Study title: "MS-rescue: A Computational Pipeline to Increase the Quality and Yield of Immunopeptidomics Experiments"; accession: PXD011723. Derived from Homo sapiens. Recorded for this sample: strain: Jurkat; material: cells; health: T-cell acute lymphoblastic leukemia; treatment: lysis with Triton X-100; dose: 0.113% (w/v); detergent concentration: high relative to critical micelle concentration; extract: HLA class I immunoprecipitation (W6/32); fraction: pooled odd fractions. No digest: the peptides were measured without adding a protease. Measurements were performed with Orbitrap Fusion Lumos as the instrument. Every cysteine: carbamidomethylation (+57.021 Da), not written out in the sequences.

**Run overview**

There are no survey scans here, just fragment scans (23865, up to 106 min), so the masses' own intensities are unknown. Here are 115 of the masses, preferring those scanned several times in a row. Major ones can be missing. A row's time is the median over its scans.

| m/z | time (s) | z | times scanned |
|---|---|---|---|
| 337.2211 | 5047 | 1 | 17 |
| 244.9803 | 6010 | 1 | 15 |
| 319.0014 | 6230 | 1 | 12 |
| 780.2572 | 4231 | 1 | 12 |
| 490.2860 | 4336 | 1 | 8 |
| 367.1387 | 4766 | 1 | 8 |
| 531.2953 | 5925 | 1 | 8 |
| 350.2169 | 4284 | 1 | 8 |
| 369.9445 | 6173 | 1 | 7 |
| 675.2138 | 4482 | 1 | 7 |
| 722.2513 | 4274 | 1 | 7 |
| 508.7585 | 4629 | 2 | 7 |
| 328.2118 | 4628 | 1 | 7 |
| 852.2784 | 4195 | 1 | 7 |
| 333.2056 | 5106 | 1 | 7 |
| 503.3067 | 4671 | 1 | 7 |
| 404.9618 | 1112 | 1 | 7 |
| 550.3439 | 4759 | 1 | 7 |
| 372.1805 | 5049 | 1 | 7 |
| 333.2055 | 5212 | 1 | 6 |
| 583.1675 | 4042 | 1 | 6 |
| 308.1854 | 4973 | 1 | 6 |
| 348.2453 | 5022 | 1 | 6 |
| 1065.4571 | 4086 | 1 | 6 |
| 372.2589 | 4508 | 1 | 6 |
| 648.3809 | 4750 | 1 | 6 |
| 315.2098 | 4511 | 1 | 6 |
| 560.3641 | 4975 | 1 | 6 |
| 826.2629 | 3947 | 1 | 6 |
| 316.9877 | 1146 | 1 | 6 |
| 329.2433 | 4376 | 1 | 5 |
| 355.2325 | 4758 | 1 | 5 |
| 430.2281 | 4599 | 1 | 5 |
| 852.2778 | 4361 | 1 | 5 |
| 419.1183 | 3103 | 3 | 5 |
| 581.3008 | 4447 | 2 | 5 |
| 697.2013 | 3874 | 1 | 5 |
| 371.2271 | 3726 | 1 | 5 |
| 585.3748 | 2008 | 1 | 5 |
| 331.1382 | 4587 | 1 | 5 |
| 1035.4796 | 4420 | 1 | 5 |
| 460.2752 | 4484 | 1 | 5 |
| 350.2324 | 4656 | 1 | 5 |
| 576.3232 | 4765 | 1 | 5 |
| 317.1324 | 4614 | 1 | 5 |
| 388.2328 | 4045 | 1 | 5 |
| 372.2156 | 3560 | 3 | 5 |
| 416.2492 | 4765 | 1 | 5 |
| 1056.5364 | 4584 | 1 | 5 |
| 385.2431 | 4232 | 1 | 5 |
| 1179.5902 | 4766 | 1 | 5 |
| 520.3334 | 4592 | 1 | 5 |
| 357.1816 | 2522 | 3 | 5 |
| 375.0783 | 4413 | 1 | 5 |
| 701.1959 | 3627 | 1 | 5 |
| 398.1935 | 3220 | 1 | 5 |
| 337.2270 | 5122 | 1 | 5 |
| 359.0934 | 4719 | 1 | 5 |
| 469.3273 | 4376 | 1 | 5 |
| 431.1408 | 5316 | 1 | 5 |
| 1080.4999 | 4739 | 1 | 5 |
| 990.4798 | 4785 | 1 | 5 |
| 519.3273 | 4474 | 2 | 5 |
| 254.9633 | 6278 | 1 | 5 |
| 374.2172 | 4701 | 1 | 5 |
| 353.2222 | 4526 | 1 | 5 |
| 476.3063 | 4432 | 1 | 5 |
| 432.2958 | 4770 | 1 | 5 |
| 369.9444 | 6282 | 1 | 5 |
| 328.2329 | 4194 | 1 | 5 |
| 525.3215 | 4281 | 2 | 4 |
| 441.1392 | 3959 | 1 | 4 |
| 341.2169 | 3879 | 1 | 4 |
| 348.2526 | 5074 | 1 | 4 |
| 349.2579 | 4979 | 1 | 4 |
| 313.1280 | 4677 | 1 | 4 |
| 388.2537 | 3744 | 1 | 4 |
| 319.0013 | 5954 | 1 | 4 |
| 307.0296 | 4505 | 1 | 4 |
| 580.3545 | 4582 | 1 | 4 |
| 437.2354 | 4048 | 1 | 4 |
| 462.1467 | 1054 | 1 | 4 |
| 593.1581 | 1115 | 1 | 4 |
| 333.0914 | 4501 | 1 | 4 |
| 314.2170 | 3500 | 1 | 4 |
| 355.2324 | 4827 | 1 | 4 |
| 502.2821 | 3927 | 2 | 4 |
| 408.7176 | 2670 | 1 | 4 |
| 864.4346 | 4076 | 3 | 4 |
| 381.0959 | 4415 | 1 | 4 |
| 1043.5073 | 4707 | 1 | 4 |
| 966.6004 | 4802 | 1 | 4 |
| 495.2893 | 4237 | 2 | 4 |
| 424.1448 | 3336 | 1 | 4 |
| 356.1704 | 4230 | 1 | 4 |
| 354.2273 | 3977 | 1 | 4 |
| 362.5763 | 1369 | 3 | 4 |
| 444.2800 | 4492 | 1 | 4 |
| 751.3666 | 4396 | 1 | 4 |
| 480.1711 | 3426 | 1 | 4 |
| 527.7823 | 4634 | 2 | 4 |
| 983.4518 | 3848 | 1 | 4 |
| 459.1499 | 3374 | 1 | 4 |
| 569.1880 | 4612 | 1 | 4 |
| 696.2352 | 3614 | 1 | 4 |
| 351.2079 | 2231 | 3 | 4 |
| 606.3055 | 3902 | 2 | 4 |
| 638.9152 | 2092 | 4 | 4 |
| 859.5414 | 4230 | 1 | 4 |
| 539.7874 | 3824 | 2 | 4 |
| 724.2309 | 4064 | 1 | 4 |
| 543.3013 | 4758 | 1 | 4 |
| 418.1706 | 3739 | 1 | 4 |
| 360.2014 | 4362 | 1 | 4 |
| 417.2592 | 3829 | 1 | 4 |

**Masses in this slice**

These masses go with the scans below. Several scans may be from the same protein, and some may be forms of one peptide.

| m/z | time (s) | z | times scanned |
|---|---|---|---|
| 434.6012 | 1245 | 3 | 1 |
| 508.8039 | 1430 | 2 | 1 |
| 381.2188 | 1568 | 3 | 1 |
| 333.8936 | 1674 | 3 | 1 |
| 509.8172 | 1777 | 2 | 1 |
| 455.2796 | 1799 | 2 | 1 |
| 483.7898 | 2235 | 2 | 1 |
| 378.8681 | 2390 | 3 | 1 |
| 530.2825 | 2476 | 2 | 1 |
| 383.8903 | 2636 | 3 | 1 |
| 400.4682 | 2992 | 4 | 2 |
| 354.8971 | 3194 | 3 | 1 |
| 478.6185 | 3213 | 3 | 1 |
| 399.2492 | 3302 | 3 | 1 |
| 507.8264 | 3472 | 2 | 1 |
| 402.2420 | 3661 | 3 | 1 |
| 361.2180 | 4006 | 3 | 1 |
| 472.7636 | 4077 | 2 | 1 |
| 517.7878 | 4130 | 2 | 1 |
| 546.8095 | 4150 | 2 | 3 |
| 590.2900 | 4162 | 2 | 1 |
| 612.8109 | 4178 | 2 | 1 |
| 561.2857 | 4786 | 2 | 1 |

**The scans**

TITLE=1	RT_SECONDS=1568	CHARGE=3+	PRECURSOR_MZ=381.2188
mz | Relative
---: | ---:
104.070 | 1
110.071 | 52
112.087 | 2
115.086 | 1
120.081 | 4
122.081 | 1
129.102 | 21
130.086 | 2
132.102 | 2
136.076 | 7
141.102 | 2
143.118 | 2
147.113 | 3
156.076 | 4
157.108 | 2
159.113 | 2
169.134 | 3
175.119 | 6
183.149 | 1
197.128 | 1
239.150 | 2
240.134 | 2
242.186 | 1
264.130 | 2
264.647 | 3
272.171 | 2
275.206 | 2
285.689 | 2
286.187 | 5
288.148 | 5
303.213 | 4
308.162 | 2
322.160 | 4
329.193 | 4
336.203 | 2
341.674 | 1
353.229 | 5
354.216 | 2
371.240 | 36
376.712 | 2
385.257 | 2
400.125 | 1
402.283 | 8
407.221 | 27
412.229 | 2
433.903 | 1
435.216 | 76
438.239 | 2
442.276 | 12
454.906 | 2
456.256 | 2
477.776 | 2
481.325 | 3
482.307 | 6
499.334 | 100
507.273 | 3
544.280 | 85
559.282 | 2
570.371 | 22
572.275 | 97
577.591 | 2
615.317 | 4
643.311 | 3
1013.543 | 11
Match: RMFHAPVRK
Estimated confidence: firm
Protein: Activity-dependent neuroprotector homeobox protein 2 (ADNP2, Q6IQ32)
Peak annotations:
- 147.113: y1
- 303.213: y2
- 402.283: y3
- 499.334: y4
- 570.371: y5
- 285.689: y5++
- 354.216: y6++
- 288.148: b2
- 435.216: b3
- 572.275: b4
- 643.311: b5
- 322.160: b5++
- 129.102: y1-H2O
- 130.086: y1-NH3
- 286.187: y2-NH3
- 385.257: y3-NH3
- 481.325: y4-H2O
- 482.307: y4-NH3
- 407.221: a3
- 544.280: a4
- 615.317: a5
- 169.134: int PV-CO
- 197.128: int PV
- 353.229: int PVR
- 110.071: H immonium
- 112.087: R-NH3 immonium
- 120.081: F immonium

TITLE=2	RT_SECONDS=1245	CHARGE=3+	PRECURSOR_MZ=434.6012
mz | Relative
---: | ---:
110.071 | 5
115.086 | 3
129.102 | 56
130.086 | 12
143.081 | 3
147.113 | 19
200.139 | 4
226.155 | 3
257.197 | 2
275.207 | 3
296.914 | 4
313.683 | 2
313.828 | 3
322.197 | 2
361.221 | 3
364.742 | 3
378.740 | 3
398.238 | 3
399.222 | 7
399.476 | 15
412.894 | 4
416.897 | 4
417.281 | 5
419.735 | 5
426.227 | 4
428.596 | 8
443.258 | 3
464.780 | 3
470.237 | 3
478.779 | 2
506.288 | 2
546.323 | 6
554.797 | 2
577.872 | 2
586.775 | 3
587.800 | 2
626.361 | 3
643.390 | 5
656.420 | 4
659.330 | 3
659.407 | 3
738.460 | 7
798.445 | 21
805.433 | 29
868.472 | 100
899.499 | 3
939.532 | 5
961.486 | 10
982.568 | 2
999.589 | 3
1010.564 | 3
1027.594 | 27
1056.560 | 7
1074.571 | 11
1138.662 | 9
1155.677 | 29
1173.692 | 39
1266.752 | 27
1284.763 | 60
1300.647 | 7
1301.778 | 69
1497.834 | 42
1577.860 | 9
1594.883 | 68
Match: KTREKLEAAKK
Estimated confidence: firm
Protein: YEATS domain-containing protein 4 (YEATS4, O95619)
Peak annotations:
- 147.113: y1
- 275.207: y2
- 417.281: y4
- 546.323: y5
- 659.407: y6
- 1173.692: y10
- 643.390: b5
- 322.197: b5++
- 378.740: b6++
- 443.258: b7++
- 478.779: b8++
- 1027.594: b9
- 1155.677: b10
- 129.102: y1-H2O
- 130.086: y1-NH3
- 257.197: y2-H2O
- 626.361: b5-NH3
- 313.683: b5-NH3++
- 738.460: b6-H2O
- 939.532: b8-NH3
- 1010.564: b9-NH3
- 1138.662: b10-NH3
- 999.589: a9
- 428.596: precursor-H2O+++
- 1301.778: precursor

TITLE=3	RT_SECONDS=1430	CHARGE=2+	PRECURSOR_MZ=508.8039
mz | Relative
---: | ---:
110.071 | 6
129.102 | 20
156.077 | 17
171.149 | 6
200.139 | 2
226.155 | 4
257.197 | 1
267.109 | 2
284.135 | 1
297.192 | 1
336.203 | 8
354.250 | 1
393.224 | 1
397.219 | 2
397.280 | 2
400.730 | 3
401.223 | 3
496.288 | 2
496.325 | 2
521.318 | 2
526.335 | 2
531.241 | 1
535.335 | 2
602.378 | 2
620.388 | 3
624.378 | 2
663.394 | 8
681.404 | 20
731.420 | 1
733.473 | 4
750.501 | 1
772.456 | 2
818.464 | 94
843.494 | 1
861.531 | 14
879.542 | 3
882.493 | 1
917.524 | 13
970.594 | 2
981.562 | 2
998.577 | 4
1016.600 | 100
Match: VVHGKVLQH
Estimated confidence: firm
Protein: Mitochondrial carrier homolog 2 (MTCH2, Q9Y6C9)
Peak annotations:
- 156.077: y1
- 284.135: y2
- 397.219: y3
- 496.288: y4
- 624.378: y5
- 681.404: y6
- 818.464: y7
- 917.524: y8
- 336.203: b3
- 393.224: b4
- 521.318: b5
- 620.388: b6
- 733.473: b7
- 861.531: b8
- 267.109: y2-NH3
- 401.223: y7-NH3++
- 602.378: b6-H2O
- 171.149: a2
- 1016.600: precursor
- 110.071: H immonium

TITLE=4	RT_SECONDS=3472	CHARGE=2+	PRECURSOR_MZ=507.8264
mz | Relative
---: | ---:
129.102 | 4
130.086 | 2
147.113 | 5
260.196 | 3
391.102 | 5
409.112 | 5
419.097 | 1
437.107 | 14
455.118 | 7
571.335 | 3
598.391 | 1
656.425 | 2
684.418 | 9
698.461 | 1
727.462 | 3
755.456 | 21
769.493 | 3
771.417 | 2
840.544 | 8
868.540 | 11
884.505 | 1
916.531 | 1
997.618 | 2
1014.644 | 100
Match: RLFPGLAIK
Estimated confidence: firm
Protein: Kinesin-like protein KIF2C (KIF2C, Q99661)
Peak annotations:
- 147.113: y1
- 260.196: y2
- 598.391: y6
- 571.335: b5
- 684.418: b6
- 755.456: b7
- 868.540: b8
- 129.102: y1-H2O
- 130.086: y1-NH3
- 656.425: a6
- 727.462: a7
- 840.544: a8
- 1014.644: precursor

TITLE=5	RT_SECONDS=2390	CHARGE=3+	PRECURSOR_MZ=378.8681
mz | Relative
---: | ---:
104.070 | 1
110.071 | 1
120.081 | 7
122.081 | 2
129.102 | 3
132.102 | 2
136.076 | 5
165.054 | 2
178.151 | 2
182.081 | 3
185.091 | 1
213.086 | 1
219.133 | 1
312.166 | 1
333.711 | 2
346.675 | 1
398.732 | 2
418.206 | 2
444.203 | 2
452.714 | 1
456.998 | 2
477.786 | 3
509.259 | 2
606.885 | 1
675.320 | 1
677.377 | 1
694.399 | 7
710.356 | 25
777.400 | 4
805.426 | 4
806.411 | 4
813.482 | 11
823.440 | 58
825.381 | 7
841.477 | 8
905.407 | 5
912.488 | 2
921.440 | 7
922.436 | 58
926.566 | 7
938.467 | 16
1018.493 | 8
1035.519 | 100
Match: VPDERRYSL
Estimated confidence: firm
Protein: ER degradation-enhancing alpha-mannosidase-like protein 1 (EDEM1, Q92611)
Peak annotations:
- 132.102: y1
- 219.133: y2
- 694.399: y5
- 823.440: y6
- 938.467: y7
- 1035.519: y8
- 677.377: y5-NH3
- 805.426: y6-H2O
- 806.411: y6-NH3
- 921.440: y7-NH3
- 1018.493: y8-NH3
- 509.259: y8-H2O++
- 185.091: int PD-CO
- 213.086: int PD
- 136.076: Y immonium

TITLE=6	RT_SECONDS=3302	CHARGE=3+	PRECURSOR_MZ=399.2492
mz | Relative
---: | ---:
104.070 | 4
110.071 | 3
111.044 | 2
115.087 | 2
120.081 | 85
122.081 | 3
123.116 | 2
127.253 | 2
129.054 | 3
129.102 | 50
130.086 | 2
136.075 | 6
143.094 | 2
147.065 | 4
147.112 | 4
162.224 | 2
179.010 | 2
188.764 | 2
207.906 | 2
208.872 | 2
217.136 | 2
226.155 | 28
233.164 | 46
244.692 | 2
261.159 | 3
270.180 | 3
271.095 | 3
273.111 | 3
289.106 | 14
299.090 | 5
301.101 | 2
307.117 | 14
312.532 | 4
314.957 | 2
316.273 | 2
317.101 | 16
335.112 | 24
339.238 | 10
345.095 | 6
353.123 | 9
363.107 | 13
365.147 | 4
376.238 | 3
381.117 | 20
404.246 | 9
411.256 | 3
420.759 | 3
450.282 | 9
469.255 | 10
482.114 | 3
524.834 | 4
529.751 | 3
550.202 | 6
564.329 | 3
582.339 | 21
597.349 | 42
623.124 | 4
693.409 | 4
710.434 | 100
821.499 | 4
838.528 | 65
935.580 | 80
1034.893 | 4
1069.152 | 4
Match: FLPKIFFRK
Estimated confidence: firm
Protein: 2',3'-cyclic-nucleotide 3'-phosphodiesterase (CNP, P09543)
Peak annotations:
- 147.112: y1
- 450.282: y3
- 597.349: y4
- 710.434: y5
- 838.528: y6
- 935.580: y7
- 312.532: y7+++
- 524.834: y8++
- 261.159: b2
- 129.102: y1-H2O
- 130.086: y1-NH3
- 693.409: y5-NH3
- 821.499: y6-NH3
- 411.256: y6-NH3++
- 233.164: a2
- 226.155: int PK
- 339.238: int LPK
- 564.329: int IFFR
- 120.081: F immonium

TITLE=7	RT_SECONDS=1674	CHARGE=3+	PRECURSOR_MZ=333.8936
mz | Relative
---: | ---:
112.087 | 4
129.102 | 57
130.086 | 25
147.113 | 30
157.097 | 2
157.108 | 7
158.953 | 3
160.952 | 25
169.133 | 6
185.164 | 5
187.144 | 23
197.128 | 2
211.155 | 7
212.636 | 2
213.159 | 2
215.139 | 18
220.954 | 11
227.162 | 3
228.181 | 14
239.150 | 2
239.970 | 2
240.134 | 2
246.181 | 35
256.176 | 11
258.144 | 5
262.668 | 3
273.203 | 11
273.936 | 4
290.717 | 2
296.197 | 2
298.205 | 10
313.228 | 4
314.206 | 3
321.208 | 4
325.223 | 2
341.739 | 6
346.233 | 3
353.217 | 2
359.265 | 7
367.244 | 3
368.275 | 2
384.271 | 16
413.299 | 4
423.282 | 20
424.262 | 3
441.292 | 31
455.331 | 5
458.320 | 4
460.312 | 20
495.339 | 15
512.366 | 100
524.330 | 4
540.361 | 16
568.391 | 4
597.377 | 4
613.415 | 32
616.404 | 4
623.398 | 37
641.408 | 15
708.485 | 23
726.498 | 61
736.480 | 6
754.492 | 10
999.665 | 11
Match: RVKGVTIVK
Estimated confidence: firm
Protein: YEATS domain-containing protein 4 (YEATS4, O95619)
Peak annotations:
- 147.113: y1
- 246.181: y2
- 359.265: y3
- 460.312: y4
- 616.404: y6
- 256.176: b2
- 384.271: b3
- 441.292: b4
- 540.361: b5
- 641.408: b6
- 321.208: b6++
- 754.492: b7
- 129.102: y1-H2O
- 130.086: y1-NH3
- 239.150: b2-NH3
- 367.244: b3-NH3
- 423.282: b4-H2O
- 424.262: b4-NH3
- 212.636: b4-NH3++
- 623.398: b6-H2O
- 736.480: b7-H2O
- 228.181: a2
- 413.299: a4
- 512.366: a5
- 613.415: a6
- 726.498: a7
- 999.665: precursor
- 157.097: int GV
- 185.164: int IV-CO
- 187.144: int TI-CO
- 197.128: int TI-H2O
- 213.159: int IV
- 215.139: int TI
- 240.134: int GVT-H2O
- 258.144: int GVT
- 296.197: int VTI-H2O
- 314.206: int VTI
- 112.087: R-NH3 immonium

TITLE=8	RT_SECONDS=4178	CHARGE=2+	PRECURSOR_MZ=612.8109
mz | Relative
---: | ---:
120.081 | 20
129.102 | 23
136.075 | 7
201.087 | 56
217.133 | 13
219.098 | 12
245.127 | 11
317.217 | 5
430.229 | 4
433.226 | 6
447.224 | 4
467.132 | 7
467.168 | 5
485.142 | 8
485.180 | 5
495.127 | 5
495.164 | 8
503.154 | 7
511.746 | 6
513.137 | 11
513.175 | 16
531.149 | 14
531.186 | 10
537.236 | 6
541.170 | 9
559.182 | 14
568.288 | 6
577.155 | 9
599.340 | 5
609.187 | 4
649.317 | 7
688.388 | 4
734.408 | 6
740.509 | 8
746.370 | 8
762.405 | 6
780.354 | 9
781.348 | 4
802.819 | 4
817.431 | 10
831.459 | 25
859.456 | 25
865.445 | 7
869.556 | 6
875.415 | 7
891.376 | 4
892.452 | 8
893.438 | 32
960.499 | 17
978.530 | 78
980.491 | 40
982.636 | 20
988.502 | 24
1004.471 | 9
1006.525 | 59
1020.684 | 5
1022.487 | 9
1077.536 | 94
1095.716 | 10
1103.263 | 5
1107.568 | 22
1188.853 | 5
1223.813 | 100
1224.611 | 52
Match: FPYEKDLIEA
Estimated confidence: firm
Protein: Migration and invasion enhancer 1 (MIEN1, Q9BRT3)
Peak annotations:
- 219.098: y2
- 688.388: y6
- 817.431: y7
- 980.491: y8
- 1077.536: y9
- 245.127: b2
- 537.236: b4
- 780.354: b6
- 893.438: b7
- 447.224: b7++
- 1006.525: b8
- 568.288: b9++
- 201.087: y2-H2O
- 988.502: b8-H2O
- 217.133: a2
- 865.445: a7
- 978.530: a8
- 1224.611: precursor
- 746.370: int PYEKDL
- 120.081: F immonium
- 136.075: Y immonium

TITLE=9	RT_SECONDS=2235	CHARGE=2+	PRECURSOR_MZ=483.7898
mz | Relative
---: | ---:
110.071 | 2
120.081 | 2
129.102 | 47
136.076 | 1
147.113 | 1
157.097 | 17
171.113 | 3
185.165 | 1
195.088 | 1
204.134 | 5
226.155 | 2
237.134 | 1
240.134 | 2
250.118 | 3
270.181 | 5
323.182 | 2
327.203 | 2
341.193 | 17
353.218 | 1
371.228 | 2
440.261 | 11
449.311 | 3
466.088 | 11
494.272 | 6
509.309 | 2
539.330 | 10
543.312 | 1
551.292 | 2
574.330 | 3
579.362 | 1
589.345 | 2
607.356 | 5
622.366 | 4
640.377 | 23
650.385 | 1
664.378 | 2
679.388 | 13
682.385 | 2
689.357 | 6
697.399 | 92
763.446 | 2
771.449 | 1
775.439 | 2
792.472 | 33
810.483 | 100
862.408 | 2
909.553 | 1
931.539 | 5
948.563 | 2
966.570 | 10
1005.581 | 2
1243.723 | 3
Match: GVLGTVVHGK
Estimated confidence: firm
Protein: Mitochondrial carrier homolog 2 (MTCH2, Q9Y6C9)
Peak annotations:
- 147.113: y1
- 204.134: y2
- 341.193: y3
- 440.261: y4
- 539.330: y5
- 640.377: y6
- 697.399: y7
- 810.483: y8
- 909.553: y9
- 157.097: b2
- 270.181: b3
- 327.203: b4
- 763.446: b8
- 323.182: y3-H2O
- 622.366: y6-H2O
- 679.388: y7-H2O
- 792.472: y8-H2O
- 509.309: b6-H2O
- 129.102: a2
- 966.570: precursor
- 171.113: int LG
- 195.088: int HG
- 237.134: int VH
- 371.228: int VLGT
- 110.071: H immonium

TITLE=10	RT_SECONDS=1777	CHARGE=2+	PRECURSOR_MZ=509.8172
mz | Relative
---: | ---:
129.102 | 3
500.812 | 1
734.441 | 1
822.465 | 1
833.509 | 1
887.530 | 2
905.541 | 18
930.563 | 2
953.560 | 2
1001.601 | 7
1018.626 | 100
Match: APVGIRHRL
Estimated confidence: tentative
Protein: Mitochondrial import inner membrane translocase subunit Tim17-B (TIMM17B, O60830), if the peptide is right
Peak annotations:
- 887.530: b8
- 734.441: y6-NH3
- 833.509: y7-NH3
- 930.563: y8-NH3
- 500.812: precursor-H2O++
- 1018.626: precursor

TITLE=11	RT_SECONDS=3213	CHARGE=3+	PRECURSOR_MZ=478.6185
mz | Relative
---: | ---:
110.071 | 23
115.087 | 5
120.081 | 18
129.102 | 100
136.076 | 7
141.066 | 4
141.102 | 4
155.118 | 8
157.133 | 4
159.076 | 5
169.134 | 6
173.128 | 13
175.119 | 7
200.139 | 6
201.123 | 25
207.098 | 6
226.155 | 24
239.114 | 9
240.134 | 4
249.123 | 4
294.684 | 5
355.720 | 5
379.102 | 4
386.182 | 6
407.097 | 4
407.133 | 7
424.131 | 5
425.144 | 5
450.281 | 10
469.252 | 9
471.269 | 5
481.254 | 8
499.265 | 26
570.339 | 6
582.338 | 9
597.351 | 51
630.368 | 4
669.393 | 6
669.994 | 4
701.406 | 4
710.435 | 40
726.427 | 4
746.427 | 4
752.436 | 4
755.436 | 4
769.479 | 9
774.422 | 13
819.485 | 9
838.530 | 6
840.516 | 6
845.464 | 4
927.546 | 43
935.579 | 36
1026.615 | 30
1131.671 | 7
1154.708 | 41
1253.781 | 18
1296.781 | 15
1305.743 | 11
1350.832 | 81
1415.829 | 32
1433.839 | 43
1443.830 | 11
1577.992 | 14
Compared with scan 6, the neutral mass is about 238.11 Da heavier. Shared peaks include that scan's y3, y4, y5, y6 and y7. Moved by the same mass: scan 6's b2 to 499.265 (b4 here).
Match: HTFLPKIFFRK
Estimated confidence: firm
Protein: 2',3'-cyclic-nucleotide 3'-phosphodiesterase (CNP, P09543)
Peak annotations:
- 450.281: y3
- 597.351: y4
- 710.435: y5
- 355.720: y5++
- 838.530: y6
- 935.579: y7
- 1296.781: y10
- 239.114: b2
- 386.182: b3
- 499.265: b4
- 129.102: y1-H2O
- 481.254: b4-H2O
- 819.485: b7-H2O
- 471.269: a4
- 1433.839: precursor
- 110.071: H immonium
- 120.081: F immonium

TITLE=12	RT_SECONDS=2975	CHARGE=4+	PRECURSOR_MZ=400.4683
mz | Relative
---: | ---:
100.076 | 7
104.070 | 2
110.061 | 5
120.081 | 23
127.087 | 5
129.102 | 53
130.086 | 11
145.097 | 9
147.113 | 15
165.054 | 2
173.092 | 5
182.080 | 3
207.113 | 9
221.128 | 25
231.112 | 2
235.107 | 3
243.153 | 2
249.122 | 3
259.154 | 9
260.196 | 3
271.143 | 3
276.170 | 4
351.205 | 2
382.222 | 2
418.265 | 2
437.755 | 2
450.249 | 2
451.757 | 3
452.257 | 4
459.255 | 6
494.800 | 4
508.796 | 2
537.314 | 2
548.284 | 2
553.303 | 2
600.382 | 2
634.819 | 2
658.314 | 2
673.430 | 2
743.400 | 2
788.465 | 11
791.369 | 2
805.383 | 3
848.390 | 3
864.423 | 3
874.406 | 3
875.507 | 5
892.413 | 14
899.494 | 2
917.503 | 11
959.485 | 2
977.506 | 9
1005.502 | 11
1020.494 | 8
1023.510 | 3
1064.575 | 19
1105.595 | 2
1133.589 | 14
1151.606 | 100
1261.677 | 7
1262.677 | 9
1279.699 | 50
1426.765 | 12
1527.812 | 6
Match: ATFKSFEDRVGTIK
Estimated confidence: firm
Protein: Tumor protein D54 (TPD52L2, O43399)
Peak annotations:
- 147.113: y1
- 260.196: y2
- 418.265: y4
- 673.430: y6
- 788.465: y7
- 917.503: y8
- 459.255: y8++
- 1064.575: y9
- 1151.606: y10
- 1279.699: y11
- 1426.765: y12
- 1527.812: y13
- 173.092: b2
- 129.102: y1-H2O
- 130.086: y1-NH3
- 899.494: y8-H2O
- 450.249: y8-H2O++
- 1133.589: y10-H2O
- 1261.677: y11-H2O
- 1262.677: y11-NH3
- 145.097: a2
- 207.113: int SF-CO
- 221.128: int TF-CO
- 231.112: int TF-H2O
- 235.107: int SF
- 249.122: int TF
- 276.170: int FK
- 120.081: F immonium

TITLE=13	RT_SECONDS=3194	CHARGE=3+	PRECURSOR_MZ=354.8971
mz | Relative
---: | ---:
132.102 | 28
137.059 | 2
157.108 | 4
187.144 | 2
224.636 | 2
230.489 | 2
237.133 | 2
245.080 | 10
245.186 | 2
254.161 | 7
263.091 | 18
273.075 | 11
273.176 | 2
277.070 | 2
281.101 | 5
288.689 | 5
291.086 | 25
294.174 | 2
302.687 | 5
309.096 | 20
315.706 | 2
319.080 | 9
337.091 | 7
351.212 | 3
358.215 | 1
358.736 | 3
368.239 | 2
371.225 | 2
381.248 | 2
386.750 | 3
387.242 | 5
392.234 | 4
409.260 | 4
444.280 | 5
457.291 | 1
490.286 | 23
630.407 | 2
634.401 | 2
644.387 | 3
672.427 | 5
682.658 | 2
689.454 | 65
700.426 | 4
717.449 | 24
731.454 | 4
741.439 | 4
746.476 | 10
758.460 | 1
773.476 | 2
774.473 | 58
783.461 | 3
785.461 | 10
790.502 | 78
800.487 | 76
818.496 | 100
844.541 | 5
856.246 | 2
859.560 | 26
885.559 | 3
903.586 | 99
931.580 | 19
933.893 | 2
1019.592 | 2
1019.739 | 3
Match: RPRPPITLL
Estimated confidence: firm
Protein: Histone deacetylase complex subunit SAP130 (SAP130, Q9H0E3)
Peak annotations:
- 132.102: y1
- 245.186: y2
- 254.161: b2
- 302.687: b5++
- 717.449: b6
- 818.496: b7
- 931.580: b8
- 237.133: b2-NH3
- 490.286: b4-NH3
- 294.174: b5-NH3++
- 700.426: b6-NH3
- 800.487: b7-H2O
- 457.291: b8-H2O++
- 689.454: a6
- 790.502: a7
- 903.586: a8
- 351.212: int PRP

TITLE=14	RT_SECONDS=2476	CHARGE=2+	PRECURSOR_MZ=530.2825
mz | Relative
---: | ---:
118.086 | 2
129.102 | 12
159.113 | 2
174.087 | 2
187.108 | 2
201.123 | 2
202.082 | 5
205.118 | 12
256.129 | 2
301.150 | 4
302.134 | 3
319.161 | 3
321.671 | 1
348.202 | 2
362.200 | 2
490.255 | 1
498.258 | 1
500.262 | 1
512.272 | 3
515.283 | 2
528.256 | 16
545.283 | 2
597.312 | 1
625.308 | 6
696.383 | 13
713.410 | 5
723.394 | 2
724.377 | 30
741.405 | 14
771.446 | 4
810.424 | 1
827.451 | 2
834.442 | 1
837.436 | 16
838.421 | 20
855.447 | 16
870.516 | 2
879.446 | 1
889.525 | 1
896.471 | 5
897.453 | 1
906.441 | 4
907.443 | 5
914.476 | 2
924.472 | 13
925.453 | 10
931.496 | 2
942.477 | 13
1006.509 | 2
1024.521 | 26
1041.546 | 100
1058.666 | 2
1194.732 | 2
Match: QPRYPVNSV
Estimated confidence: firm
Protein: T-complex protein 1 subunit alpha (TCP1, P17987)
Peak annotations:
- 118.086: y1
- 205.118: y2
- 319.161: y3
- 515.283: y5
- 834.442: y7
- 931.496: y8
- 545.283: b4
- 321.671: b5++
- 741.405: b6
- 855.447: b7
- 942.477: b8
- 187.108: y2-H2O
- 301.150: y3-H2O
- 302.134: y3-NH3
- 498.258: y5-NH3
- 914.476: y8-NH3
- 528.256: b4-NH3
- 625.308: b5-NH3
- 723.394: b6-H2O
- 724.377: b6-NH3
- 362.200: b6-H2O++
- 837.436: b7-H2O
- 838.421: b7-NH3
- 924.472: b8-H2O
- 925.453: b8-NH3
- 713.410: a6
- 827.451: a7
- 174.087: int NS-CO
- 202.082: int NS

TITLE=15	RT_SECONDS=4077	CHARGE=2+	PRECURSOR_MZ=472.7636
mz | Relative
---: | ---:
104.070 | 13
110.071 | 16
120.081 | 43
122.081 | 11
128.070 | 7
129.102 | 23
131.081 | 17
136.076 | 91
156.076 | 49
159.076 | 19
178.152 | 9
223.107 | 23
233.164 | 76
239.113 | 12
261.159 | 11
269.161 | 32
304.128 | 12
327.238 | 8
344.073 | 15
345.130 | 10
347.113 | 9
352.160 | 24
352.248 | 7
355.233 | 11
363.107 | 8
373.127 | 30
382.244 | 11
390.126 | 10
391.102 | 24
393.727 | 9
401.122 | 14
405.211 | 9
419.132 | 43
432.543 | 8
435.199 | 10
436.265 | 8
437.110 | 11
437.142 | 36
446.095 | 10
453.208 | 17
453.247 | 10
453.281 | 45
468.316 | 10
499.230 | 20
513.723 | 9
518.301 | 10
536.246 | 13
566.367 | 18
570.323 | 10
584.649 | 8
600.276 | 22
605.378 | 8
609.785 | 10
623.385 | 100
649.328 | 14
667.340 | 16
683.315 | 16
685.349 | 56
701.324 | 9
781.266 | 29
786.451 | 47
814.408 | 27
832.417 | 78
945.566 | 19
Match: ASYGLALLH
Estimated confidence: firm
Protein: Transmembrane protein 187 (TMEM187, Q14656)
Peak annotations:
- 156.076: y1
- 269.161: y2
- 382.244: y3
- 453.281: y4
- 566.367: y5
- 623.385: y6
- 786.451: y7
- 393.727: y7++
- 159.076: b2
- 304.128: b3-H2O
- 131.081: a2
- 355.233: int GLAL
- 405.211: int YGLA
- 110.071: H immonium
- 136.076: Y immonium

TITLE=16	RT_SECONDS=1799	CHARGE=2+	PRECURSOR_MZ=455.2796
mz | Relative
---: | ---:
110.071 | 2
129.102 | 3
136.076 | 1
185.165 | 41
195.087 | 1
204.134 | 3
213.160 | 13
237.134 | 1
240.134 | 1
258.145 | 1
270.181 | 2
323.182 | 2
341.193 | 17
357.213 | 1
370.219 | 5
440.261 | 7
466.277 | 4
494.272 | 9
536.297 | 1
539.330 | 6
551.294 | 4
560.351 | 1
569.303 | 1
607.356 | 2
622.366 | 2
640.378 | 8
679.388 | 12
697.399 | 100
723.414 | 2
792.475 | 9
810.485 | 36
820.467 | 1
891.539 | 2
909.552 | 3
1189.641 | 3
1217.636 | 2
Compared with scan 9, the neutral mass is about 57.02 Da lighter. Shared peaks include scan 9's y2, y3, y4, y5, y6, y7 and y8. Moved by the same mass: scan 9's b3 to 213.160 (b2 here), b4 to 270.181 (b3 here).
Match: VLGTVVHGK
Estimated confidence: firm
Protein: Mitochondrial carrier homolog 2 (MTCH2, Q9Y6C9)
Peak annotations:
- 204.134: y2
- 341.193: y3
- 440.261: y4
- 539.330: y5
- 640.378: y6
- 697.399: y7
- 810.485: y8
- 213.160: b2
- 270.181: b3
- 129.102: y1-H2O
- 323.182: y3-H2O
- 622.366: y6-H2O
- 679.388: y7-H2O
- 792.475: y8-H2O
- 185.165: a2
- 909.552: precursor
- 195.087: int HG
- 237.134: int VH
- 240.134: int GTV-H2O
- 258.145: int GTV
- 357.213: int GTVV
- 110.071: H immonium

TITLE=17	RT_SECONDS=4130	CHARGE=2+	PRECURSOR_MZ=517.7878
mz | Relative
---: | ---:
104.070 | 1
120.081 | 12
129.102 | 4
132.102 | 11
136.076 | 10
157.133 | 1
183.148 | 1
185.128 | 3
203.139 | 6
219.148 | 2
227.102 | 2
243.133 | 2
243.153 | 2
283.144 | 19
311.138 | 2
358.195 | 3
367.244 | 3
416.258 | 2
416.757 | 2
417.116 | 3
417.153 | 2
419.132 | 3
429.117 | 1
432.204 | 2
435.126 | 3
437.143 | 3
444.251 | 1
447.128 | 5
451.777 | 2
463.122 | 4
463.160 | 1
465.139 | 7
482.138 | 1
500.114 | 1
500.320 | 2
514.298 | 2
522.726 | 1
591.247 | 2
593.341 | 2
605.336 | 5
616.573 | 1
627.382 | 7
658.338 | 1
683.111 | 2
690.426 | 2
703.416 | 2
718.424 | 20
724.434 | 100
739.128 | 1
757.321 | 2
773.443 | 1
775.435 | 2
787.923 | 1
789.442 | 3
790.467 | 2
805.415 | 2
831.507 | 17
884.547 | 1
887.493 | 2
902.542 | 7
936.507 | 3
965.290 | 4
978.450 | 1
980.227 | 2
Match: FYPLRPEL
Estimated confidence: firm
Protein: ER degradation-enhancing alpha-mannosidase-like protein 1 (EDEM1, Q92611)
Peak annotations:
- 132.102: y1
- 358.195: y3
- 514.298: y4
- 627.382: y5
- 724.434: y6
- 887.493: y7
- 444.251: y7++
- 311.138: b2
- 243.133: y2-H2O
- 283.144: a2
- 227.102: int PE
- 367.244: int PLR
- 593.341: int PLRPE
- 120.081: F immonium
- 136.076: Y immonium
Further peaks fit a co-eluting peptide: KPAGPPGILAL (2+, m/z 517.32): y2 203.139, b7 605.336, b8 718.424, b9 831.507, b10 902.542

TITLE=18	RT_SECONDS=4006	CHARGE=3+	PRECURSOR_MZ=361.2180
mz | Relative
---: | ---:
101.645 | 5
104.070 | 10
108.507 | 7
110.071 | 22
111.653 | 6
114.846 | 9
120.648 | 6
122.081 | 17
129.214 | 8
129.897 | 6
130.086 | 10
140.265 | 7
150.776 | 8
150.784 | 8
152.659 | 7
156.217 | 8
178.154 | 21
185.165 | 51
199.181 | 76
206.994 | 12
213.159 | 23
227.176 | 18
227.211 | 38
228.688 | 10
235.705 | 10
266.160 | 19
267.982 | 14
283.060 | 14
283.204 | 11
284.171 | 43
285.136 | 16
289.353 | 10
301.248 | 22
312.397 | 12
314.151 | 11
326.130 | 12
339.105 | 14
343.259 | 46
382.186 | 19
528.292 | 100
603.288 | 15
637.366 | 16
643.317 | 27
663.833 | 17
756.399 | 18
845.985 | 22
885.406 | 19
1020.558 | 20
Match: VILIDPFHK
Estimated confidence: firm
Protein: Large ribosomal subunit protein eL15 (RPL15, P61313)
Peak annotations:
- 284.171: y2
- 528.292: y4
- 643.317: y5
- 756.399: y6
- 213.159: b2
- 130.086: y1-NH3
- 266.160: y2-H2O
- 185.165: a2
- 382.186: int PFH
- 110.071: H immonium

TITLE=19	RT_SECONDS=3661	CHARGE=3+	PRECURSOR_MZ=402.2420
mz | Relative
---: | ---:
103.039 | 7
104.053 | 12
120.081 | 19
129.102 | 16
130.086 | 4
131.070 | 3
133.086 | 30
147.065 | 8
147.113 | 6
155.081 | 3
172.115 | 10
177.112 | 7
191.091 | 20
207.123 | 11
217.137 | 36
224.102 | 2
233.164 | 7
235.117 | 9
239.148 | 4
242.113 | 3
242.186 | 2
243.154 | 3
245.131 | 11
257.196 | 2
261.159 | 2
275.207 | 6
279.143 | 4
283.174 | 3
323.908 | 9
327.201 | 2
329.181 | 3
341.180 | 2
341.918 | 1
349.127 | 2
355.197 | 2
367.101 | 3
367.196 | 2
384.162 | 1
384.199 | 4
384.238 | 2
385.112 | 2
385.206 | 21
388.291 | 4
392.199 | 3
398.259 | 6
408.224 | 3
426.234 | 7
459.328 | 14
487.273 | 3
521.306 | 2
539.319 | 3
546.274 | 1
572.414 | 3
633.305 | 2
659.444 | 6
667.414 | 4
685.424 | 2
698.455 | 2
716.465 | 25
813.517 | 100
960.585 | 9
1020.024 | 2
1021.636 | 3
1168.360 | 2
Match: MLFPGSIALKK
Estimated confidence: firm
Protein: Microtubule-associated protein RP/EB family member 1 (MAPRE1, Q15691)
Peak annotations:
- 147.113: y1
- 275.207: y2
- 388.291: y3
- 459.328: y4
- 572.414: y5
- 659.444: y6
- 716.465: y7
- 813.517: y8
- 960.585: y9
- 245.131: b2
- 392.199: b3
- 546.274: b5
- 633.305: b6
- 129.102: y1-H2O
- 130.086: y1-NH3
- 257.196: y2-H2O
- 698.455: y7-H2O
- 398.259: y8-H2O++
- 217.137: a2
- 155.081: int PG
- 224.102: int PGS-H2O
- 233.164: int LF-CO
- 242.113: int PGS
- 242.186: int LK
- 261.159: int LF
- 329.181: int GSIA
- 355.197: int PGSI
- 426.234: int PGSIA
- 539.319: int PGSIAL
- 104.053: M immonium
- 120.081: F immonium

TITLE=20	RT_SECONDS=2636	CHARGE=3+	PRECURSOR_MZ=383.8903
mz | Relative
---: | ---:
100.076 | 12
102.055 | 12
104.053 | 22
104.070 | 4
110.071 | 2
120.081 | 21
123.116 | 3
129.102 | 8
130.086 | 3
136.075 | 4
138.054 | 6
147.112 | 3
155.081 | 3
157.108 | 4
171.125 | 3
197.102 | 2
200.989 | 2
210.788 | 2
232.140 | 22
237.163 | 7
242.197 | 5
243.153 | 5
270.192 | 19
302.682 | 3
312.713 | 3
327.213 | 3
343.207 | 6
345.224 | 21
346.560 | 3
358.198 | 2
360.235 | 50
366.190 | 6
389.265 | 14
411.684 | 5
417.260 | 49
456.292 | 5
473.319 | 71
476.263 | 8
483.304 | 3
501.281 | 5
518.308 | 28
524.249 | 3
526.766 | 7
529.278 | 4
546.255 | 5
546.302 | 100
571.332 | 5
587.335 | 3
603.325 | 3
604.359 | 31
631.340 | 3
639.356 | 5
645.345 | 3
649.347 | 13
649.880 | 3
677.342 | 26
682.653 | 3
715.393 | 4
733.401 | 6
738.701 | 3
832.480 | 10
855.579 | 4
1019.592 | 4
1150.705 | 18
Match: RLFEMLGRK
Estimated confidence: firm
Protein: Actin nucleation-promoting factor WAS (WAS, P42768)
Peak annotations:
- 147.112: y1
- 360.235: y3
- 473.319: y4
- 237.163: y4++
- 604.359: y5
- 302.682: y5++
- 733.401: y6
- 270.192: b2
- 417.260: b3
- 546.302: b4
- 677.342: b5
- 129.102: y1-H2O
- 130.086: y1-NH3
- 343.207: y3-NH3
- 456.292: y4-NH3
- 587.335: y5-NH3
- 715.393: y6-H2O
- 358.198: y6-H2O++
- 529.278: b4-NH3
- 242.197: a2
- 389.265: a3
- 518.308: a4
- 649.347: a5
- 327.213: int LGR
- 102.055: E immonium
- 104.053: M immonium
- 120.081: F immonium

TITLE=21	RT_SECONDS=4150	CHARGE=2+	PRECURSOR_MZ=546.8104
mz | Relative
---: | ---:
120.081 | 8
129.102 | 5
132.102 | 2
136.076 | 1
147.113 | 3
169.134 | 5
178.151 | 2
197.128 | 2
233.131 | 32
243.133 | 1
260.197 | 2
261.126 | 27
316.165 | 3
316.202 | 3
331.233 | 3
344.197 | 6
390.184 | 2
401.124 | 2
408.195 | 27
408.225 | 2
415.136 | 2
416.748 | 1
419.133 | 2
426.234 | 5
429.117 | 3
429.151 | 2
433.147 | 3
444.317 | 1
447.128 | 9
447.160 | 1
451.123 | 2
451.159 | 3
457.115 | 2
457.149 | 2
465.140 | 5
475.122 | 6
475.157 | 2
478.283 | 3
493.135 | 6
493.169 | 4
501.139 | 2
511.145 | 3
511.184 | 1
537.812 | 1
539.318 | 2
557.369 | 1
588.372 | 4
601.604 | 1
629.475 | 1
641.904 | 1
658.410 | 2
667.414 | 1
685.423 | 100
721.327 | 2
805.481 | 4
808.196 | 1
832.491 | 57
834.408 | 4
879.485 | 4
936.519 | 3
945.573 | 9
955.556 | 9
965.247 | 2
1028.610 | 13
Match: M[+15.9949]LFPGSIALK
Estimated confidence: firm
Protein: Microtubule-associated protein RP/EB family member 1 (MAPRE1, Q15691)
Peak annotations:
- 147.113: y1
- 260.197: y2
- 331.233: y3
- 444.317: y4
- 588.372: y6
- 685.423: y7
- 832.491: y8
- 416.748: y8++
- 945.573: y9
- 261.126: b2
- 408.195: b3
- 129.102: y1-H2O
- 667.414: y7-H2O
- 197.128: b2-CH4SO
- 344.197: b3-CH4SO
- 390.184: b3-H2O
- 233.131: a2
- 426.234: int PGSIA
- 539.318: int PGSIAL
- 120.081: F immonium

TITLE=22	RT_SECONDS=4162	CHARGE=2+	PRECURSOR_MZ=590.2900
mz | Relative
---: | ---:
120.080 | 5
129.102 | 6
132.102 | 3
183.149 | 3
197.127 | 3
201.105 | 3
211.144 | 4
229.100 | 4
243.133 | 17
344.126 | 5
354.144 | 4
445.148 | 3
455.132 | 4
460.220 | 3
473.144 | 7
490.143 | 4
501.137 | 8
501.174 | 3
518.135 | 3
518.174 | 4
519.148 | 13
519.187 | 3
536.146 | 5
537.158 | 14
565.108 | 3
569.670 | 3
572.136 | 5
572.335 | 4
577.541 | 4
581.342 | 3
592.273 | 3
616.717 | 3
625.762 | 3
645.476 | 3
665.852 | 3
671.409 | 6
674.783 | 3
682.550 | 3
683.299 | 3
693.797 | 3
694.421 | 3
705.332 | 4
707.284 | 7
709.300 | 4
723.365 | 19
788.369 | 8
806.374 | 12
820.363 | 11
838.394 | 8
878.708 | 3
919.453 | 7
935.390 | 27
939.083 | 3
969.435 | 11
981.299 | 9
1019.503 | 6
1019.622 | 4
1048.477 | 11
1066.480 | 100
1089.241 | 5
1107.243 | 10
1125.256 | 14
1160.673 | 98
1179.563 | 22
Match: IPMDPEHVEL
Estimated confidence: firm
Protein: Male-enhanced antigen 1 (MEA1, Q16626)
Peak annotations:
- 132.102: y1
- 723.365: y6
- 838.394: y7
- 969.435: y8
- 1066.480: y9
- 211.144: b2
- 683.299: b6
- 820.363: b7
- 460.220: b8++
- 1048.477: b9
- 243.133: y2-H2O
- 183.149: a2
- 1179.563: precursor
- 344.126: int PMD
- 592.273: int PEHVE
- 707.284: int PMDPEH

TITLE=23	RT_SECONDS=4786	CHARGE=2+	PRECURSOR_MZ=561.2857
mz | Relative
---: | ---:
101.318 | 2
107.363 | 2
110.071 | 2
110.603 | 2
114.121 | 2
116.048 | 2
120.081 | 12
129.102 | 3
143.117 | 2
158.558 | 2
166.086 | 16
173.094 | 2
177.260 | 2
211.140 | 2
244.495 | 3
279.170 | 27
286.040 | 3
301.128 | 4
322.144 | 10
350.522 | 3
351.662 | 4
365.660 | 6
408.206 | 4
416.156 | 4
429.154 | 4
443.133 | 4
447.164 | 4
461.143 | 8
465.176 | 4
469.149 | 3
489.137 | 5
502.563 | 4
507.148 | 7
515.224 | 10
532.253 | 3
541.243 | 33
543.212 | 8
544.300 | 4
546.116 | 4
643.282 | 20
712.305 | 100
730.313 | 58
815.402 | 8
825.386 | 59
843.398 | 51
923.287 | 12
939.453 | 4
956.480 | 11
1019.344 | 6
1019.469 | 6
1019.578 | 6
Match: HYDVQSLLF
Estimated confidence: fair
Other possibilities: HYDVQSILF (speculative)
Mass alone cannot separate the I and L versions.
Protein: Signal-induced proliferation-associated protein 1 (SIPA1, Q96FS4) (or a close relative)
Peak annotations, taking the likeliest candidate:
- 166.086: y1
- 279.170: y2
- 301.128: b2
- 416.156: b3
- 515.224: b4
- 643.282: b5
- 322.144: b5++
- 730.313: b6
- 365.660: b6++
- 843.398: b7
- 956.480: b8
- 712.305: b6-H2O
- 825.386: b7-H2O
- 939.453: b8-NH3
- 815.402: a7
- 110.071: H immonium
- 120.081: F immonium

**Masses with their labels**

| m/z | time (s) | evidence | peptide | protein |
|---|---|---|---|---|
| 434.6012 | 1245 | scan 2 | KTREKLEAAKK | YEATS4 |
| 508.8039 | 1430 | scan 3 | VVHGKVLQH | MTCH2 |
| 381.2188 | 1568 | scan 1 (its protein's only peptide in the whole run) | RMFHAPVRK | ADNP2 (rests on one peptide) |
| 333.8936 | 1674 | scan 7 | RVKGVTIVK | YEATS4 |
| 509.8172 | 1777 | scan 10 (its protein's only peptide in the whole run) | APVGIRHRL (uncertain) | TIMM17B, if the peptide is right (rests on one peptide) |
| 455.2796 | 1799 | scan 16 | VLGTVVHGK | MTCH2 |
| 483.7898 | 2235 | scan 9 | GVLGTVVHGK | MTCH2 |
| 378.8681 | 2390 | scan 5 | VPDERRYSL | EDEM1 |
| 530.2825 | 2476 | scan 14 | QPRYPVNSV | TCP1 |
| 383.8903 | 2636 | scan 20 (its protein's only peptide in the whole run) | RLFEMLGRK | WAS (rests on one peptide) |
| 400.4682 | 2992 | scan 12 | ATFKSFEDRVGTIK | TPD52L2 |
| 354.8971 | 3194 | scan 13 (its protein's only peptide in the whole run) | RPRPPITLL | SAP130 (rests on one peptide) |
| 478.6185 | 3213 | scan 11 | HTFLPKIFFRK | CNP |
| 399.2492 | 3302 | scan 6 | FLPKIFFRK | CNP |
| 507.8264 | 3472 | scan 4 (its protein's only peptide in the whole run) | RLFPGLAIK | KIF2C (rests on one peptide) |
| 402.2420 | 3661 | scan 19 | MLFPGSIALKK | MAPRE1 |
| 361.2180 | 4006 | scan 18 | VILIDPFHK | RPL15 |
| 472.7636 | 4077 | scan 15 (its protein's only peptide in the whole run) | ASYGLALLH | TMEM187 (rests on one peptide) |
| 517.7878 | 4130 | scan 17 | FYPLRPEL | EDEM1 |
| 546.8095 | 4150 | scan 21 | M[+15.9949]LFPGSIALK | MAPRE1 |
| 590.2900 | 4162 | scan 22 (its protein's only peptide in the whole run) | IPMDPEHVEL | MEA1 (rests on one peptide) |
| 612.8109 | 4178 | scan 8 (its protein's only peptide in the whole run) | FPYEKDLIEA | MIEN1 (rests on one peptide) |
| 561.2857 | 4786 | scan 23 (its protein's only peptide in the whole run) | HYDVQSLLF (I or L uncertain) | SIPA1 (or a close relative) (rests on one peptide) |

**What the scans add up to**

- Scans 2 and 7: 2 peptides of YEATS domain-containing protein 4 (YEATS4, O95619). These scans cover residues 15-23 and 178-188 of its 227 residues.
- Scans 3, 9 and 16: 3 peptides of Mitochondrial carrier homolog 2 (MTCH2, Q9Y6C9). These scans cover residues 81-94 of its 303 residues.
- Scans 5 and 17: 2 peptides of ER degradation-enhancing alpha-mannosidase-like protein 1 (EDEM1, Q92611). These scans cover residues 487-494 and 632-640 of its 657 residues.
- Scans 6 and 11: 2 peptides of 2',3'-cyclic-nucleotide 3'-phosphodiesterase (CNP, P09543). These scans cover residues 10-20 of its 421 residues.
- Scans 19 and 21: 2 peptides of Microtubule-associated protein RP/EB family member 1 (MAPRE1, Q15691). These scans cover residues 50-60 of its 268 residues.